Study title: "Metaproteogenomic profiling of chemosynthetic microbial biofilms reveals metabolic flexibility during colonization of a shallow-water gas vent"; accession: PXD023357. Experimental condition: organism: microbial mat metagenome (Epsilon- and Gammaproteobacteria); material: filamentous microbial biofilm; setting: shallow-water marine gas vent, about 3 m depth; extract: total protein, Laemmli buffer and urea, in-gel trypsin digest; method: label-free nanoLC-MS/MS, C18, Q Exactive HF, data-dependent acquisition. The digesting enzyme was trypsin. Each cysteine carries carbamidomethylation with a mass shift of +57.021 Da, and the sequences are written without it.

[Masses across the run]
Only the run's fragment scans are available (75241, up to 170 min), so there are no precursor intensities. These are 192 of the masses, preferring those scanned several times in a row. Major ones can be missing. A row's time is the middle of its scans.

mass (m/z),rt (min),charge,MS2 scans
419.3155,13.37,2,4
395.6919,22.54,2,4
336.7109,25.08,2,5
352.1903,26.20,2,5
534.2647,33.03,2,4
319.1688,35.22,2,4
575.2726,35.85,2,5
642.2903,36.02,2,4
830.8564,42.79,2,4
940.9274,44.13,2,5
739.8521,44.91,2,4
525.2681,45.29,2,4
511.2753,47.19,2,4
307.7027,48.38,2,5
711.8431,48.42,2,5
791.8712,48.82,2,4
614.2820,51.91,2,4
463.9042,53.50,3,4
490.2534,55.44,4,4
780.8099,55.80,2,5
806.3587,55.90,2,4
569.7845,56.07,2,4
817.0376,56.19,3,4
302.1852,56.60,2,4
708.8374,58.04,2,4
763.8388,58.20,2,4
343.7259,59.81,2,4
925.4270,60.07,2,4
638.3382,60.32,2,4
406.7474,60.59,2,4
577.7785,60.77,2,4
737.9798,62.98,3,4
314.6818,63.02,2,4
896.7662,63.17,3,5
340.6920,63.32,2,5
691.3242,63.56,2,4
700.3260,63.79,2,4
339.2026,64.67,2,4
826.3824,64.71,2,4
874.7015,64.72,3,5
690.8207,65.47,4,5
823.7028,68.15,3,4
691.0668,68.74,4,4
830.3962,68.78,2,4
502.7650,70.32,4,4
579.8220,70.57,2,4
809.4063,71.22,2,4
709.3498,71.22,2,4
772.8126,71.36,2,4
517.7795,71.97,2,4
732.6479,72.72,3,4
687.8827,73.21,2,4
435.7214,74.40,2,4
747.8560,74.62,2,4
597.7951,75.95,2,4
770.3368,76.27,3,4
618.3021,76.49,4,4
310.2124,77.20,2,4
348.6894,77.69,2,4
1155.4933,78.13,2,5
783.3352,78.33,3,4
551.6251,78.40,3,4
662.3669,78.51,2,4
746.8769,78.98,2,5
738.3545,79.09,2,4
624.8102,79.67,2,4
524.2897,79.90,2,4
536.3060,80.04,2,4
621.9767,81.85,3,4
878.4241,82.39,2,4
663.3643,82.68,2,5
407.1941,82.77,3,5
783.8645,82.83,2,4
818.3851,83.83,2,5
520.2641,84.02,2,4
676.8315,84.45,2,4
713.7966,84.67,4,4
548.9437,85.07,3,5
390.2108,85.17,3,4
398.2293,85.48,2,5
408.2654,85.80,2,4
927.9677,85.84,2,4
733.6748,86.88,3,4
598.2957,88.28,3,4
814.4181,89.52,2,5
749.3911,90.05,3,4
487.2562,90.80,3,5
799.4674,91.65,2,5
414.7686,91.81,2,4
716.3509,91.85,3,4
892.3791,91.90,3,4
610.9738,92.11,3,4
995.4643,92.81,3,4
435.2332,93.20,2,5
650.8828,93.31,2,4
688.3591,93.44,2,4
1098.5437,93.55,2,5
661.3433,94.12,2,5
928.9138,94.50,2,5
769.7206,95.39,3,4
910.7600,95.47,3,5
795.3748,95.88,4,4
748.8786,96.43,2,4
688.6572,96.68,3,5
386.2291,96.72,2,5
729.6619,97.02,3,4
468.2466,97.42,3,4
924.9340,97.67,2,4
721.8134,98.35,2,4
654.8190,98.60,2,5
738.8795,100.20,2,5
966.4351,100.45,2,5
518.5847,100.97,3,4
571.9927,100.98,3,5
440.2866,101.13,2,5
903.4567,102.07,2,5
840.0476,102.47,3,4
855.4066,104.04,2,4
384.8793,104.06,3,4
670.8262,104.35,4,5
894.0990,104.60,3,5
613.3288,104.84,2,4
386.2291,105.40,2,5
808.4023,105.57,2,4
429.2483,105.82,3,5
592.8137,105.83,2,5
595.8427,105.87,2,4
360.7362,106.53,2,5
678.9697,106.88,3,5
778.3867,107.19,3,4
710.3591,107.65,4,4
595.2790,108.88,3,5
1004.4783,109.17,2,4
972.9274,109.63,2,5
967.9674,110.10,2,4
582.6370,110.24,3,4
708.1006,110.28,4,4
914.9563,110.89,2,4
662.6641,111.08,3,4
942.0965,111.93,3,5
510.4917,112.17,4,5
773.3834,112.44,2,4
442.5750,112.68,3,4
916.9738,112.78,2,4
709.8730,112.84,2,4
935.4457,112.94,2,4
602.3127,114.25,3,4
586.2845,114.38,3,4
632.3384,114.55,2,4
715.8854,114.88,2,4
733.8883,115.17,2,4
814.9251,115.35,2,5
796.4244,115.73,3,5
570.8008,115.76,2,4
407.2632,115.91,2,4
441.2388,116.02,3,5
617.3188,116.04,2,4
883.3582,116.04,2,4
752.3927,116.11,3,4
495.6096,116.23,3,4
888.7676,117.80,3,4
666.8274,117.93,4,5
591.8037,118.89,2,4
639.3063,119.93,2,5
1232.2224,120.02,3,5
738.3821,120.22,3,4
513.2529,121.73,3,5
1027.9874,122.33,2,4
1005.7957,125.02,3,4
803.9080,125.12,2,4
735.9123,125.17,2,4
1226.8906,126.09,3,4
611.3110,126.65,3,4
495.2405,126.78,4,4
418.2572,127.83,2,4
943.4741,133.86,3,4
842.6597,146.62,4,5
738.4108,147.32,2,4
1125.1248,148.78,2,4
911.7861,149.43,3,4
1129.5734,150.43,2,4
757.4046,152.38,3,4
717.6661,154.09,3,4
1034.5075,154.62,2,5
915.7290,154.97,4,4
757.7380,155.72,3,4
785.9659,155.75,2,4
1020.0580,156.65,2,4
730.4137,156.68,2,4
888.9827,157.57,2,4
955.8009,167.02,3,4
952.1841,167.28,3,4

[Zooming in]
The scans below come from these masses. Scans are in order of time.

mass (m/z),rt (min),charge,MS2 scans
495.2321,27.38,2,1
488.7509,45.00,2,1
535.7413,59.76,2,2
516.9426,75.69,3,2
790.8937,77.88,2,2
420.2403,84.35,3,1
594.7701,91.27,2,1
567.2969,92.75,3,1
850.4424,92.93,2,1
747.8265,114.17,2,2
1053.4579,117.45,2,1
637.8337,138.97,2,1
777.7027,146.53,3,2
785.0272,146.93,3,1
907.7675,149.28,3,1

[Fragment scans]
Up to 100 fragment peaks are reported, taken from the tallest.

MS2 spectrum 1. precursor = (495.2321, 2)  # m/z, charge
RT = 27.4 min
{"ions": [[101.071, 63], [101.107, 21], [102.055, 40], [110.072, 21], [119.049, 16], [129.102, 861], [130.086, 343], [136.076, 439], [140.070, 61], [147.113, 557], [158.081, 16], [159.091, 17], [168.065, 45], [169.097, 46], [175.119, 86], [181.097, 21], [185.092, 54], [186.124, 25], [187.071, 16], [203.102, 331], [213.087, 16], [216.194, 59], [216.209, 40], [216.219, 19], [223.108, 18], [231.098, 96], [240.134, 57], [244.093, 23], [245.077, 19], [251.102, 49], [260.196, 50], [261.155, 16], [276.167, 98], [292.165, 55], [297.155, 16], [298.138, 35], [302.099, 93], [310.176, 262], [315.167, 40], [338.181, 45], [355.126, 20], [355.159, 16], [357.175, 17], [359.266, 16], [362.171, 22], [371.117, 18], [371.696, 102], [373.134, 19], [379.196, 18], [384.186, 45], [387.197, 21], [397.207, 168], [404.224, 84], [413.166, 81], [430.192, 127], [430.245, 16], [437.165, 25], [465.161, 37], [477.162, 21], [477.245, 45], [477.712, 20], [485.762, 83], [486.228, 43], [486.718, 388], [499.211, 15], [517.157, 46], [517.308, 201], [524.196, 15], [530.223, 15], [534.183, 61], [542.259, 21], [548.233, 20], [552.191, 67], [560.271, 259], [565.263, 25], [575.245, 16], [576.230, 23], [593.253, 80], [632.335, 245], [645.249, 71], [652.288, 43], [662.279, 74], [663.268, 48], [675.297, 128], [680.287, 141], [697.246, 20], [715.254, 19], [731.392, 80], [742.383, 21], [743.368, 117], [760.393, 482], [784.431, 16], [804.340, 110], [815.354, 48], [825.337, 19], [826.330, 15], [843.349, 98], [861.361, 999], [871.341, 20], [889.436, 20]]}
Call: KGESYDYK
Est. probability: 0.99
Peak annotations:
ion	m/z
y7	861.361
y1-H2O	129.102
y1	147.113
immonium Y	136.076
precursor-NH3++	486.718
y1-NH3	130.086
y2	310.176
b6	680.287
y5	675.297
y6	804.340
b7	843.349
b6-H2O	662.279
y2-H2O	292.165
internal SY	251.102
a7	815.354
b2-NH3	169.097
b4-H2O	384.186
a6	652.288
precursor-H2O++	486.228
b3	315.167
immonium E	102.055
b3-NH3	298.138
b5	565.263
internal GESY	437.165
b2	186.124
a1	101.107
b5-NH3	548.233
b7-H2O	825.337
internal SY-CO	223.108
b3-H2O	297.155
internal GE	187.071
b7-NH3	826.330

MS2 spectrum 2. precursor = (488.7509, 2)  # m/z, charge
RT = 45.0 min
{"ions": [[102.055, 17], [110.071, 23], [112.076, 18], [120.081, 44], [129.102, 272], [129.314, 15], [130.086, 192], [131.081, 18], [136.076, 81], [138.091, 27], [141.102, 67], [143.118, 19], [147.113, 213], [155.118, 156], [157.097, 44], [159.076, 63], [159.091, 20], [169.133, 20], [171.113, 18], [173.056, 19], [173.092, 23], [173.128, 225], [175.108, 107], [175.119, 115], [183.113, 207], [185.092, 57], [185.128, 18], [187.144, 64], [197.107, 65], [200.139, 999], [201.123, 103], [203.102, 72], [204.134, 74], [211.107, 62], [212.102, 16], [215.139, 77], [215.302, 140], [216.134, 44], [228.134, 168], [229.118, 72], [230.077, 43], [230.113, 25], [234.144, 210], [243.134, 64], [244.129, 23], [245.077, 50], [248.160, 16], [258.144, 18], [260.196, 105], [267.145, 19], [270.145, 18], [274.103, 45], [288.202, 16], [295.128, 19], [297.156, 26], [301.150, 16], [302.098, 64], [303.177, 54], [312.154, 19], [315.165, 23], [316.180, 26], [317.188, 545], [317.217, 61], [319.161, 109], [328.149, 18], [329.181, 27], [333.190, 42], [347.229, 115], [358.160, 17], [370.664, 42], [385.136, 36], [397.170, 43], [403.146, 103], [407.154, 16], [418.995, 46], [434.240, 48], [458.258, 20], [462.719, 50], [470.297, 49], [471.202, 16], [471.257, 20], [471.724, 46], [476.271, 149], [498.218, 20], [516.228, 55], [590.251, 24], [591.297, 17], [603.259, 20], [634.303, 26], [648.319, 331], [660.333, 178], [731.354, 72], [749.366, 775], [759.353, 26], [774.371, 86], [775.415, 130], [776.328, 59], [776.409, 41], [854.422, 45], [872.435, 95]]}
Call: NLTGN[Deamidated]ELSK
Est. probability: 0.99
Peak annotations:
ion	m/z
a2	200.139
y7	749.366
y6	648.319
y1-H2O	129.102
y1	147.113
y2	234.144
y1-NH3	130.086
b2	228.134
y4	476.271
y3	347.229
internal TGN[Deamidated]E	403.146
y7-H2O	731.354
internal GN[Deamidated]E	302.098
b2-NH3	211.107
internal TGN[Deamidated]	274.103
y2-H2O	216.134
b3	329.181
y4-H2O	458.258
b3-NH3	312.154
immonium E	102.055
internal N[Deamidated]EL	358.160
y5	591.297

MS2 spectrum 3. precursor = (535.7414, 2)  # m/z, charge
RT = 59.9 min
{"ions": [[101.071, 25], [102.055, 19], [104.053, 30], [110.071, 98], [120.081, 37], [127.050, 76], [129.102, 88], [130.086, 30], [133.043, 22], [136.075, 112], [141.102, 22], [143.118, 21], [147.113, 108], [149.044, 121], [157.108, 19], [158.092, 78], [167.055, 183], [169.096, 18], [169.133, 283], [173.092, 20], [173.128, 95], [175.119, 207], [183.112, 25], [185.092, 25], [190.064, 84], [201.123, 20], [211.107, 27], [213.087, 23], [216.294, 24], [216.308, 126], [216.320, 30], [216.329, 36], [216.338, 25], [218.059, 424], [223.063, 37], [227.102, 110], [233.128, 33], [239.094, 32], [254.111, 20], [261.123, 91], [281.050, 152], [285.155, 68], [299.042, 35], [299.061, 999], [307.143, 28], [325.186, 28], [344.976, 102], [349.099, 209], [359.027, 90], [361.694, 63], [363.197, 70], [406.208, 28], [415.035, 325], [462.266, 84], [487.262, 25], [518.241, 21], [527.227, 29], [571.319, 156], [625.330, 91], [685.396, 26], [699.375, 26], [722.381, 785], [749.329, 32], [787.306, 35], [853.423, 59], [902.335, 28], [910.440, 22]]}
Call: CGMPYVSTR
Est. probability: 0.99
Peak annotations:
ion	m/z
y6	722.381
b2	218.059
b3	349.099
y1	175.119
immonium Y	136.075
y5	625.330
a2	190.064
y4	462.266
y1-NH3	158.092
y3	363.197
y6++	361.694
y7	853.423
immonium M	104.053
precursor-NH3++	527.227
a1	133.043
y8	910.440
y1-H2O	157.108

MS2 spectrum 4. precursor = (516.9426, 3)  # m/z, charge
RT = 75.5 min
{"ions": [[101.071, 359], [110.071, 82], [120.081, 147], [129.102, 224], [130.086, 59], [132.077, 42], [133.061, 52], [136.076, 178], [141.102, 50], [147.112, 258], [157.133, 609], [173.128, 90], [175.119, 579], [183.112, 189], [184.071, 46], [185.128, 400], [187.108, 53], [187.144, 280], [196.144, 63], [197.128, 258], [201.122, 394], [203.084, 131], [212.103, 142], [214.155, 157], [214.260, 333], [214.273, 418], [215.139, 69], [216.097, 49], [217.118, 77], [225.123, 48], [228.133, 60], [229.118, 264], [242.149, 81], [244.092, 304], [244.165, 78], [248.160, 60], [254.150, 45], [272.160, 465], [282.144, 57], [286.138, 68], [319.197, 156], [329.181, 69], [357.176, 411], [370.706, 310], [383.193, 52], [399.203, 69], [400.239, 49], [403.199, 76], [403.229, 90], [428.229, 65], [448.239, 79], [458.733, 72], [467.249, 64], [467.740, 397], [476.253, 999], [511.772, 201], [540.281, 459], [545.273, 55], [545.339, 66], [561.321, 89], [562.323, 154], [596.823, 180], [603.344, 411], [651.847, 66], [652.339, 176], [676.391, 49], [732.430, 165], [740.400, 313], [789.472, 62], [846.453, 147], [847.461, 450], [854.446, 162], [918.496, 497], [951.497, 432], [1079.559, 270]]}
Call: LDQIGAPNHSILDR
Est. probability: 0.99
Peak annotations:
ion	m/z
y8++	476.253
y1	175.119
y10++	540.281
y8	951.497
y5	603.344
b3	357.176
y8-NH3++	467.740
a2	201.122
immonium Q	101.071
y6	740.400
y6++	370.706
internal DQ	244.092
y10	1079.559
b2	229.118
y9++	511.772
y11++	596.823
y12-NH3++	652.339
y7	854.446
internal QI-CO	214.155
internal PN	212.103
y3	403.229
immonium H	110.071
internal QI	242.149
a3	329.181
y12-H2O++	651.847
y8-H2O++	467.249
internal DQ-CO	216.097

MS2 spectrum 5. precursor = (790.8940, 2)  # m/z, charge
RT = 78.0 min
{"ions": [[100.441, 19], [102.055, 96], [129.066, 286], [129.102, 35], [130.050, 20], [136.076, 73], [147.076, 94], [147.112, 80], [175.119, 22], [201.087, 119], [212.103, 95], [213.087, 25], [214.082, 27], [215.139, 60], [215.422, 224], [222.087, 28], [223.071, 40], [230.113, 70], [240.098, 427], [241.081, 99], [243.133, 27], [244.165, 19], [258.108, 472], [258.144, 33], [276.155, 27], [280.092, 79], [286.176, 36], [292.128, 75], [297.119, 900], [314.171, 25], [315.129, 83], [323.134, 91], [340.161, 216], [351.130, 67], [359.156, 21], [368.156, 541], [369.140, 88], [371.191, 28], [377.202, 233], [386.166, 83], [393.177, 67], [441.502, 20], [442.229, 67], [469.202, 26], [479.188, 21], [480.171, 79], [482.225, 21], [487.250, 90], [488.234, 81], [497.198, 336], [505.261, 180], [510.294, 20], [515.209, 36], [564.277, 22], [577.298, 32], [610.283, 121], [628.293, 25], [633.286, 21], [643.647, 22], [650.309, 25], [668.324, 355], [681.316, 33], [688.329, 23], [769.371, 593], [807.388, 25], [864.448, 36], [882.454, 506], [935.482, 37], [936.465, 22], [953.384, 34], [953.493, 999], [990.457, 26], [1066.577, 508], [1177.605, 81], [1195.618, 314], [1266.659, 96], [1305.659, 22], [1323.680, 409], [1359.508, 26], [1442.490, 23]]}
Call: EQGAEIALTYQTEK
Est. probability: 0.99
Peak annotations:
ion	m/z
y8	953.493
b3-H2O	297.119
y6	769.371
b4-H2O	368.156
y9	1066.577
y7	882.454
b2	258.108
b2-H2O	240.098
y12	1323.680
y5	668.324
b5-H2O	497.198
y10	1195.618
internal GA	129.066
y3	377.202
y4	505.261
b6-H2O	610.283
internal AE	201.087
b2-NH3	241.081
a1	102.055
y11	1266.659
y4-H2O	487.250
b4-NH3	369.140
b4	386.166
b3	315.129
y4-NH3	488.234
y10-H2O	1177.605
y1	147.112
internal YQ	292.128
immonium Y	136.076
a2	230.113
internal TYQ	393.177
internal LT	215.139
y8-H2O	935.482
y7-H2O	864.448
internal ALT	286.176
b5	515.209
y1-H2O	129.102
y2-H2O	258.144
b7-H2O	681.316
internal GAEI	371.191
y2	276.155
internal EI	243.133
internal AEI	314.171
b6	628.293
y5-H2O	650.309
y12-H2O	1305.659
y8-NH3	936.465
internal QTE	359.156

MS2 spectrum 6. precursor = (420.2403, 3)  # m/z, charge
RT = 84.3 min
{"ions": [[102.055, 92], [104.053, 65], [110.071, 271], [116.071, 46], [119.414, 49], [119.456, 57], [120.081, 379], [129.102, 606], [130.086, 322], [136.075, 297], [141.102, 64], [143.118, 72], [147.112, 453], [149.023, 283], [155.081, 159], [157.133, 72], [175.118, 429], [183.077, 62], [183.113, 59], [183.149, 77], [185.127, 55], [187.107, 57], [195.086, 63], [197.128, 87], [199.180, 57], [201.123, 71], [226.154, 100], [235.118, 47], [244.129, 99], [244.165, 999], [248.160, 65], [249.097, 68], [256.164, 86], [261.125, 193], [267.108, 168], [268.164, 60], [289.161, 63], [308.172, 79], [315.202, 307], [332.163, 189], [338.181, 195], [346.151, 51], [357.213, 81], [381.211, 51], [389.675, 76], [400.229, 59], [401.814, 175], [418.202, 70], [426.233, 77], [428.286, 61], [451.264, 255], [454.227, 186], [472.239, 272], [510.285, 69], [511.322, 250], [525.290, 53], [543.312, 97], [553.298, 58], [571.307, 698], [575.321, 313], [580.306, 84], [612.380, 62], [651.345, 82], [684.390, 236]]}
Call: KDLDVIM[Oxidation]IAPK
Est. probability: 0.99
Peak annotations:
ion	m/z
y2	244.165
b5	571.307
y1-H2O	129.102
y1	147.112
y1-NH3	130.086
y5	575.321
y3	315.202
b4	472.239
y5-CH4SO	511.322
b6	684.390
internal M[Oxidation]IA	332.163
b4-H2O	454.227
y2-H2O	226.154
b2	244.129
a5	543.312
b3	357.213
immonium M	104.053
y4	428.286
b5-H2O	553.298

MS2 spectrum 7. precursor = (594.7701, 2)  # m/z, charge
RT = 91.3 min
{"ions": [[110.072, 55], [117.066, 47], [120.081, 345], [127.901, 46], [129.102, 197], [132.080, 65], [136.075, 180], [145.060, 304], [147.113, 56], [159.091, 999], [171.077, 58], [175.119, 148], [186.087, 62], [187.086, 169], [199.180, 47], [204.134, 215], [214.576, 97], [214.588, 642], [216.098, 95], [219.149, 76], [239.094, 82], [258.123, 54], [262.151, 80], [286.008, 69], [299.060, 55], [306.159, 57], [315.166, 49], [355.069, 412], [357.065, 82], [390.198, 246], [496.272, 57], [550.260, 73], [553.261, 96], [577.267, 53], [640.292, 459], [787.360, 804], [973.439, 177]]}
Call: SGAWFSYGEGK
Est. probability: 0.99
Peak annotations:
ion	m/z
immonium W	159.091
y7	787.360
y6	640.292
immonium F	120.081
b2	145.060
y4	390.198
y2	204.134
y1-H2O	129.102
immonium Y	136.075
y8	973.439
y5	553.261
b3	216.098
y1	147.113
internal AW	258.123
y3-H2O	315.166
a2	117.066

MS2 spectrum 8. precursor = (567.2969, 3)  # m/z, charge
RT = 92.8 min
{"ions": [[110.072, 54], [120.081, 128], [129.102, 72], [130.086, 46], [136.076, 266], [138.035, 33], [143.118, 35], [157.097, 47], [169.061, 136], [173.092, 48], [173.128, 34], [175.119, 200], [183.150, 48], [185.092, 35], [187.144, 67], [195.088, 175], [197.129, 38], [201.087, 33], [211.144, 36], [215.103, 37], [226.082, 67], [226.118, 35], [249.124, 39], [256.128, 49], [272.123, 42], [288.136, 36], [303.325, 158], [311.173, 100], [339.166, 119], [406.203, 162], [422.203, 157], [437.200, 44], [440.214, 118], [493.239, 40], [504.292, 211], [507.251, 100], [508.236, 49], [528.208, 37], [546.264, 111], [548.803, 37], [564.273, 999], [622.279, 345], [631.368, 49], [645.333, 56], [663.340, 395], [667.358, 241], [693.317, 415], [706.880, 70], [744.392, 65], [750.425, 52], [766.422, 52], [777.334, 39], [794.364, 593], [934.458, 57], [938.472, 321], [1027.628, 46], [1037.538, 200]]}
Call: GHPLVYVGDVVGTGSSR
Est. probability: 0.99
Peak annotations:
ion	m/z
y6	564.273
y7	663.340
b9	938.472
immonium Y	136.076
b6	667.358
b5	504.292
y1	175.119
b10	1037.538
b2	195.088
y4	406.203
y6-H2O	546.264
y5	507.251
internal VG-CO	129.102
y8-H2O	744.392
y10	934.458
y7-H2O	645.333
immonium H	110.072
b7	766.422
internal PL-CO	183.150
internal VG	157.097
internal VGD	272.123
internal DV	215.103
internal PL	211.144

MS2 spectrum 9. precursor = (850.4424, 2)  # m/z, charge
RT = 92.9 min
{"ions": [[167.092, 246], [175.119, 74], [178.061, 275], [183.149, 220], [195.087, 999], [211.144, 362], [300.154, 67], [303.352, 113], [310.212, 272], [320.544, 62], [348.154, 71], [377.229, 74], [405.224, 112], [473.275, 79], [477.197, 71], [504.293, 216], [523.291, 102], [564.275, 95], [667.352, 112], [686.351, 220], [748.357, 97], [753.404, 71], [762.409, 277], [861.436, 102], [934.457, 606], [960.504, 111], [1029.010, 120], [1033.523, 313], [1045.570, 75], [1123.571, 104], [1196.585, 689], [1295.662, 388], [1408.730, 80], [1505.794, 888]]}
The same neutral mass as scan 8, in a different charge state and at about the same time. Shared peaks include that scan's b2, b5, b6, y1, y6 and y10.
Call: GHPLVYVGDVVGTGSSR
Est. probability: 0.99
Peak annotations:
ion	m/z
b2	195.087
y15	1505.794
y12	1196.585
y10	934.457
y13	1295.662
internal PL	211.144
y11	1033.523
y8	762.409
internal PLV	310.212
a2	167.092
internal PL-CO	183.149
b5	504.293
b6	667.352
b4	405.224
y6	564.275
y14	1408.730
internal PLVY	473.275
y1	175.119
a4	377.229
y15++	753.404
Further peaks fit a co-eluting peptide: FEAEVYVLSKDEGGR (2+, m/z 849.92): b3 348.154, b4 477.197, y7 748.357, y8 861.436, y9 960.504, y10 1123.571

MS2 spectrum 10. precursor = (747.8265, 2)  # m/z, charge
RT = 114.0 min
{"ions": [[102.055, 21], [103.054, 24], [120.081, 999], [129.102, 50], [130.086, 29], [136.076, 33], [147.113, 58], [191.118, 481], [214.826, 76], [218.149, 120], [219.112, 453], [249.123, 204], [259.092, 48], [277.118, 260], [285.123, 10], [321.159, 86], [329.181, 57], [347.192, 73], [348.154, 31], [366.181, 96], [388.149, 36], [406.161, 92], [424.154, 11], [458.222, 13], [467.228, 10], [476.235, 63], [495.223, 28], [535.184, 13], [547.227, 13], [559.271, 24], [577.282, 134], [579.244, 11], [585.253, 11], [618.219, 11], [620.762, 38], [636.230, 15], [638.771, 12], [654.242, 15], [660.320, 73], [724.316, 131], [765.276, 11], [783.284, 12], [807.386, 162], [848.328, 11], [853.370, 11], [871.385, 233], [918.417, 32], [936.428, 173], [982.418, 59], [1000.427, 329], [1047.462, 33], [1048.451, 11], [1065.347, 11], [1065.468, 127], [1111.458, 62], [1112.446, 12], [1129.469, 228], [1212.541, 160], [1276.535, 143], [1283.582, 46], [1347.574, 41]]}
Call: unassigned

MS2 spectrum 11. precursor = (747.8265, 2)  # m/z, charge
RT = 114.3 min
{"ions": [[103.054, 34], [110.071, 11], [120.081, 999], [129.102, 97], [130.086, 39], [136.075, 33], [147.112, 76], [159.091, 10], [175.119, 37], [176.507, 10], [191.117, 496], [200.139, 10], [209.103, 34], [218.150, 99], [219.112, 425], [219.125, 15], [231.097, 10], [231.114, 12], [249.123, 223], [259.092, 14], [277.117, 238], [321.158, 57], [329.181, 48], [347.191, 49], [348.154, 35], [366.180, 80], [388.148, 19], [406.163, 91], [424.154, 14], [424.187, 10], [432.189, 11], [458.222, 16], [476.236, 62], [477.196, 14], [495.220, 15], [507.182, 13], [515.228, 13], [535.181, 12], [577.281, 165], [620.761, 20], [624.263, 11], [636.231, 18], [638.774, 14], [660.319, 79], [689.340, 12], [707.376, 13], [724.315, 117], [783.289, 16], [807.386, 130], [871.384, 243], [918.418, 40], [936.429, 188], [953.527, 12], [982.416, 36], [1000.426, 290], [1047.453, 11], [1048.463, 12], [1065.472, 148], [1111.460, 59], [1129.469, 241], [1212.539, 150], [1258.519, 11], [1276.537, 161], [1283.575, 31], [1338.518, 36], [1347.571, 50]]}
Call: no confident match

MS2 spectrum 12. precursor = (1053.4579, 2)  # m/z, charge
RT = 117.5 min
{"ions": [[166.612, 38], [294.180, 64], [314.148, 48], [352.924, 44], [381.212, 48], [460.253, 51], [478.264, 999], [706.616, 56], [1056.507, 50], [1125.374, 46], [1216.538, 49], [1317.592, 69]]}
Call: ISEGCNQTCSFCAIPSFK
Est. probability: 0.90
Peak annotations:
ion	m/z
y4	478.264
y11	1317.592
y2	294.180
y4-H2O	460.253
y9	1056.507
y10	1216.538
y3	381.212

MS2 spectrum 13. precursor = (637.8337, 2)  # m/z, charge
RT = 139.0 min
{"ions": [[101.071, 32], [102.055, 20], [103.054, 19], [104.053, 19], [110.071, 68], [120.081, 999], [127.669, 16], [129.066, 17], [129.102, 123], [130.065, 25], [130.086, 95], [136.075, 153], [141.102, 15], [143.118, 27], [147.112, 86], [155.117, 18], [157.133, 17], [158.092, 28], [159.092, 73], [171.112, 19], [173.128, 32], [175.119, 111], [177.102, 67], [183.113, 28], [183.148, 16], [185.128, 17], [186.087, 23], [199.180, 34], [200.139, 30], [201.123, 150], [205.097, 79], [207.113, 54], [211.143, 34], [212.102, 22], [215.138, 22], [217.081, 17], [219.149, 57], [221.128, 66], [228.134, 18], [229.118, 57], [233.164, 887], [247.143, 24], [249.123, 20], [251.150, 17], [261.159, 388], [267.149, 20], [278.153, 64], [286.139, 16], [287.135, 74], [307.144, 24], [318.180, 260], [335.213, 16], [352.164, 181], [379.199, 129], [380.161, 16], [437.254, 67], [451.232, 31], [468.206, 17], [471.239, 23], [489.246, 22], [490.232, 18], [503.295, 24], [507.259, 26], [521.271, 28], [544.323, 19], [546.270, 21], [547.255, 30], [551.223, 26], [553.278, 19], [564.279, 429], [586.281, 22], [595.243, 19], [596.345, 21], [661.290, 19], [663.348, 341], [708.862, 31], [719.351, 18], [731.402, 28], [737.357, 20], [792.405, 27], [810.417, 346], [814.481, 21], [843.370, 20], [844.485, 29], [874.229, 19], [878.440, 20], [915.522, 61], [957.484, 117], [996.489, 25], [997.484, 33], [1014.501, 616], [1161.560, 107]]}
Call: LFGFFVGQTMK
Est. probability: 0.99
Peak annotations:
ion	m/z
immonium F	120.081
a2	233.164
y9	1014.501
y5	564.279
b2	261.159
y7	810.417
y6	663.348
b3	318.180
internal FGF	352.164
y3	379.199
y1-H2O	129.102
y8	957.484
y1-NH3	130.086
y1	147.112
internal FG	205.097
internal GQT	287.135
internal FG-CO	177.102
y2	278.153
internal FV-CO	219.149
y9-NH3	997.484
immonium Q	101.071
internal GFFV	451.232
y5-NH3	547.255
internal GQ-CO	158.092
y7-H2O	792.405
y4	507.259
y9-H2O	996.489
internal FV	247.143
internal GQ	186.087
y4-H2O	489.246
y5-H2O	546.270
immonium M	104.053
y4-NH3	490.232

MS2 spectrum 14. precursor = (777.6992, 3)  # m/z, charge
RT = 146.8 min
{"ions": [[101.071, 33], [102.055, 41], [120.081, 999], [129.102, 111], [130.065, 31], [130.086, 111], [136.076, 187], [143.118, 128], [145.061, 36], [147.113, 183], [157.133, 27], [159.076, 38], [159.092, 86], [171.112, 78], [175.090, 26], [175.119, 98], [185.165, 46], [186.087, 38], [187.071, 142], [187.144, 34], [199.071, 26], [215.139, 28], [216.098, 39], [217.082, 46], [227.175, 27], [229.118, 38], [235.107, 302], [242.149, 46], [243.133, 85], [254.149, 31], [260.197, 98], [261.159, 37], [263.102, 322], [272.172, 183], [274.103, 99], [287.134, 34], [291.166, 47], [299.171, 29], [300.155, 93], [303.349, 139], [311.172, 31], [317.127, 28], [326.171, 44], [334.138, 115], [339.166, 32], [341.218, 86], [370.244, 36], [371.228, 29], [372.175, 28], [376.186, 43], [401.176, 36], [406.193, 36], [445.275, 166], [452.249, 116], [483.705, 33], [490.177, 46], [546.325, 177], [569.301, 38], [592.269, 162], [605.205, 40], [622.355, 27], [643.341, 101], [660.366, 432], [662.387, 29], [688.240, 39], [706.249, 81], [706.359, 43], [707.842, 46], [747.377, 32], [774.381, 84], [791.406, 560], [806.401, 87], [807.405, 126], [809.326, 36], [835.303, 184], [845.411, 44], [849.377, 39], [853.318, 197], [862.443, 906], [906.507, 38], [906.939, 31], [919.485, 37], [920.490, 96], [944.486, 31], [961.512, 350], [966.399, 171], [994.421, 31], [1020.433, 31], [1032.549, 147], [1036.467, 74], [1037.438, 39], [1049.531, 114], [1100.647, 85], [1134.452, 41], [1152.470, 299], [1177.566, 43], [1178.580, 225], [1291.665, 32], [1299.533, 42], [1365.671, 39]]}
Call: SGESEDTFIADFAVAMNTGQIK
Est. probability: 0.99
Peak annotations:
ion	m/z
immonium F	120.081
y8	862.443
y7	791.406
y6	660.366
y9	961.512
internal DF	263.102
internal DF-CO	235.107
b11	1152.470
b8	853.318
b8-H2O	835.303
y1	147.113
y5	546.325
b9	966.399
y4	445.275
y10	1032.549
internal GE	187.071
internal AV-CO	143.118
internal ADF	334.138
y1-H2O	129.102
y1-NH3	130.086
y6-NH3	643.341
b3	274.103
y2	260.197
internal IAD	300.155
y7-NH3	774.381
b7	706.249
internal AV	171.112
internal ES	217.082
internal QI	242.149
b5	490.177
y8-NH3	845.411
b12	1299.533
b11-H2O	1134.452
immonium E	102.055
b6	605.205
b7-H2O	688.240
internal NT	216.098
y13	1365.671
b10	1037.438
internal TG	159.076
internal GQ	186.087
internal FI	261.159
internal NTGQ	401.176
y3-H2O	370.244
b2	145.061
internal TGQ	287.134
immonium Q	101.071
y9-NH3	944.486
y3-NH3	371.228
internal GQI	299.171
internal AMN	317.127
internal ES-H2O	199.071

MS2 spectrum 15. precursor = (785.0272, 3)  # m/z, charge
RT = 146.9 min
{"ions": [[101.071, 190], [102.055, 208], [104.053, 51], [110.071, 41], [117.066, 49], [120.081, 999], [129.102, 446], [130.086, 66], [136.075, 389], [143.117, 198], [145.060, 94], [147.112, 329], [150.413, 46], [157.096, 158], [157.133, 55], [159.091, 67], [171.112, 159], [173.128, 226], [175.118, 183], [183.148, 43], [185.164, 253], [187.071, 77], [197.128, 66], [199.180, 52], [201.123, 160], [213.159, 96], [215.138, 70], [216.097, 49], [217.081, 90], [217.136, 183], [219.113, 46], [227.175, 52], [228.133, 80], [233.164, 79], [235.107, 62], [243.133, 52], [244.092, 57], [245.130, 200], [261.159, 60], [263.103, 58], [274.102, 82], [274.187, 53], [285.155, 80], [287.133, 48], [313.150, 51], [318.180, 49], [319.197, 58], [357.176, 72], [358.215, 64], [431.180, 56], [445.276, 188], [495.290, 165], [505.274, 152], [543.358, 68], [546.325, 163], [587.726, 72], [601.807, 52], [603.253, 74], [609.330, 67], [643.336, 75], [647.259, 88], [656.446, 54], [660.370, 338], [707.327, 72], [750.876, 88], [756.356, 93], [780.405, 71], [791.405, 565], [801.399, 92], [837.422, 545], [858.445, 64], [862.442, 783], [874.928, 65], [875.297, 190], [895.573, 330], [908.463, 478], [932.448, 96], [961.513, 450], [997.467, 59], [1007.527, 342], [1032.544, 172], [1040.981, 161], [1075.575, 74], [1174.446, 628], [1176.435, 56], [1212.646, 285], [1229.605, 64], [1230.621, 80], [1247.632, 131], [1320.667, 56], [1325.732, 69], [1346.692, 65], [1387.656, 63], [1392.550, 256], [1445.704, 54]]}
Relative to scan 14, this peptide measures about 21.98 Da heavier. The peaks in common include scan 14's y1, y4, y5, y6, y7, y8, y9 and y10. Moved by the same mass: scan 14's b11 to 1174.446, y13 to 1387.656.
Call: SGESEDTFIADFAVAMNTGQIK with a sodium ion in place of a proton (+21.982 Da); the site is not settled
Est. probability: 0.90
Peak annotations:
ion	m/z
immonium F	120.081
y8	862.442
b11	1174.446
y7	791.405
y9	961.513
y1-H2O	129.102
y6	660.370
y1	147.112
b13	1392.550
immonium E	102.055
immonium Q	101.071
y4	445.276
y10	1032.544
y5	546.325
y17++	932.448
b2	145.060
y14++	750.876
b3	274.102
y6-NH3	643.336
y1-NH3	130.086
y16++	874.928
y13	1387.656
immonium M	104.053
internal FAV	318.180
a2	117.066
internal TGQ	287.133

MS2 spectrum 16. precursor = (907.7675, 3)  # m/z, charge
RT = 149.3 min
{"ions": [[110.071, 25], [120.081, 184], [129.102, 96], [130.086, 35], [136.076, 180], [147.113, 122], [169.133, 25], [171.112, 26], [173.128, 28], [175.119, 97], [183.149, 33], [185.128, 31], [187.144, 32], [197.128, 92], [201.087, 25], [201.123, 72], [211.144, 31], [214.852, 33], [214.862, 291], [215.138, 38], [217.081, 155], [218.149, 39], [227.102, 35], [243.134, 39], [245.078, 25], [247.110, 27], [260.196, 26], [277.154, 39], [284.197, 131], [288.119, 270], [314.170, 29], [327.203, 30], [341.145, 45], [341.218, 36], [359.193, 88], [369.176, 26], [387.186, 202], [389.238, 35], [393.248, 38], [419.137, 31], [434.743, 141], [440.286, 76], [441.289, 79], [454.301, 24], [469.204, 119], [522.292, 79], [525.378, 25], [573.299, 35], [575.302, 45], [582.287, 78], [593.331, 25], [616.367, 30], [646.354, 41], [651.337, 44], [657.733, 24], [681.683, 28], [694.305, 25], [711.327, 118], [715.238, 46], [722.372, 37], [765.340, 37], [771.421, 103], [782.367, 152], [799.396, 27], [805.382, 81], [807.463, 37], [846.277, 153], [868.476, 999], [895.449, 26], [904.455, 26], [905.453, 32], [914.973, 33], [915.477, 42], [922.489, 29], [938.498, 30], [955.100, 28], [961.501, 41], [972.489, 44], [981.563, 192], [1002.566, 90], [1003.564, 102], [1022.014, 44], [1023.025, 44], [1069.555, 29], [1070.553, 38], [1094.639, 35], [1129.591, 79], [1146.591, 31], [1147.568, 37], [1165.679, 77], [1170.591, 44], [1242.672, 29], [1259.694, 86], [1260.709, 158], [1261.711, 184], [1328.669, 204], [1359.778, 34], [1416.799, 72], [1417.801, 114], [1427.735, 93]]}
Call: YDECFMPENQLEAILPPVVEEAK
Est. probability: 0.90
Peak annotations:
ion	m/z
y8	868.476
y9	981.563
immonium F	120.081
immonium Y	136.076
b6	846.277
y8++	434.743
y1	147.113
internal PENQ	469.204
internal PENQLE	711.327
y7	771.421
y1-H2O	129.102
internal PPVVE	522.292
internal PENQL	582.287
y11	1165.679
y2-NH3	201.123
b5	715.238
internal PEN	341.145
y5	575.302
internal PPVVEE	651.337
y2	218.149
internal PPVV	393.248
y1-NH3	130.086
y10	1094.639
y17++	938.498
internal LEA	314.170

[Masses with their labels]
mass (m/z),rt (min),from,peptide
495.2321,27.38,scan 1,KGESYDYK
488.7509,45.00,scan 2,NLTGN[Deamidated]ELSK
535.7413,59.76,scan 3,CGMPYVSTR
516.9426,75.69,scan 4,LDQIGAPNHSILDR
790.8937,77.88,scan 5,EQGAEIALTYQTEK
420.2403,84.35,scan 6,KDLDVIM[Oxidation]IAPK
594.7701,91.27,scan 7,SGAWFSYGEGK
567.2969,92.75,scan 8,GHPLVYVGDVVGTGSSR
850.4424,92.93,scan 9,GHPLVYVGDVVGTGSSR
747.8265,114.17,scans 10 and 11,unknown
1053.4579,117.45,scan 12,ISEGCNQTCSFCAIPSFK
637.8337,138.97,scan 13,LFGFFVGQTMK
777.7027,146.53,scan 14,SGESEDTFIADFAVAMNTGQIK
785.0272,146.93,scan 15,"SGESEDTFIADFAVAMNTGQIK plus a sodium ion in place of a proton (+21.982 Da), site not determined"
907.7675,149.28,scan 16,YDECFMPENQLEAILPPVVEEAK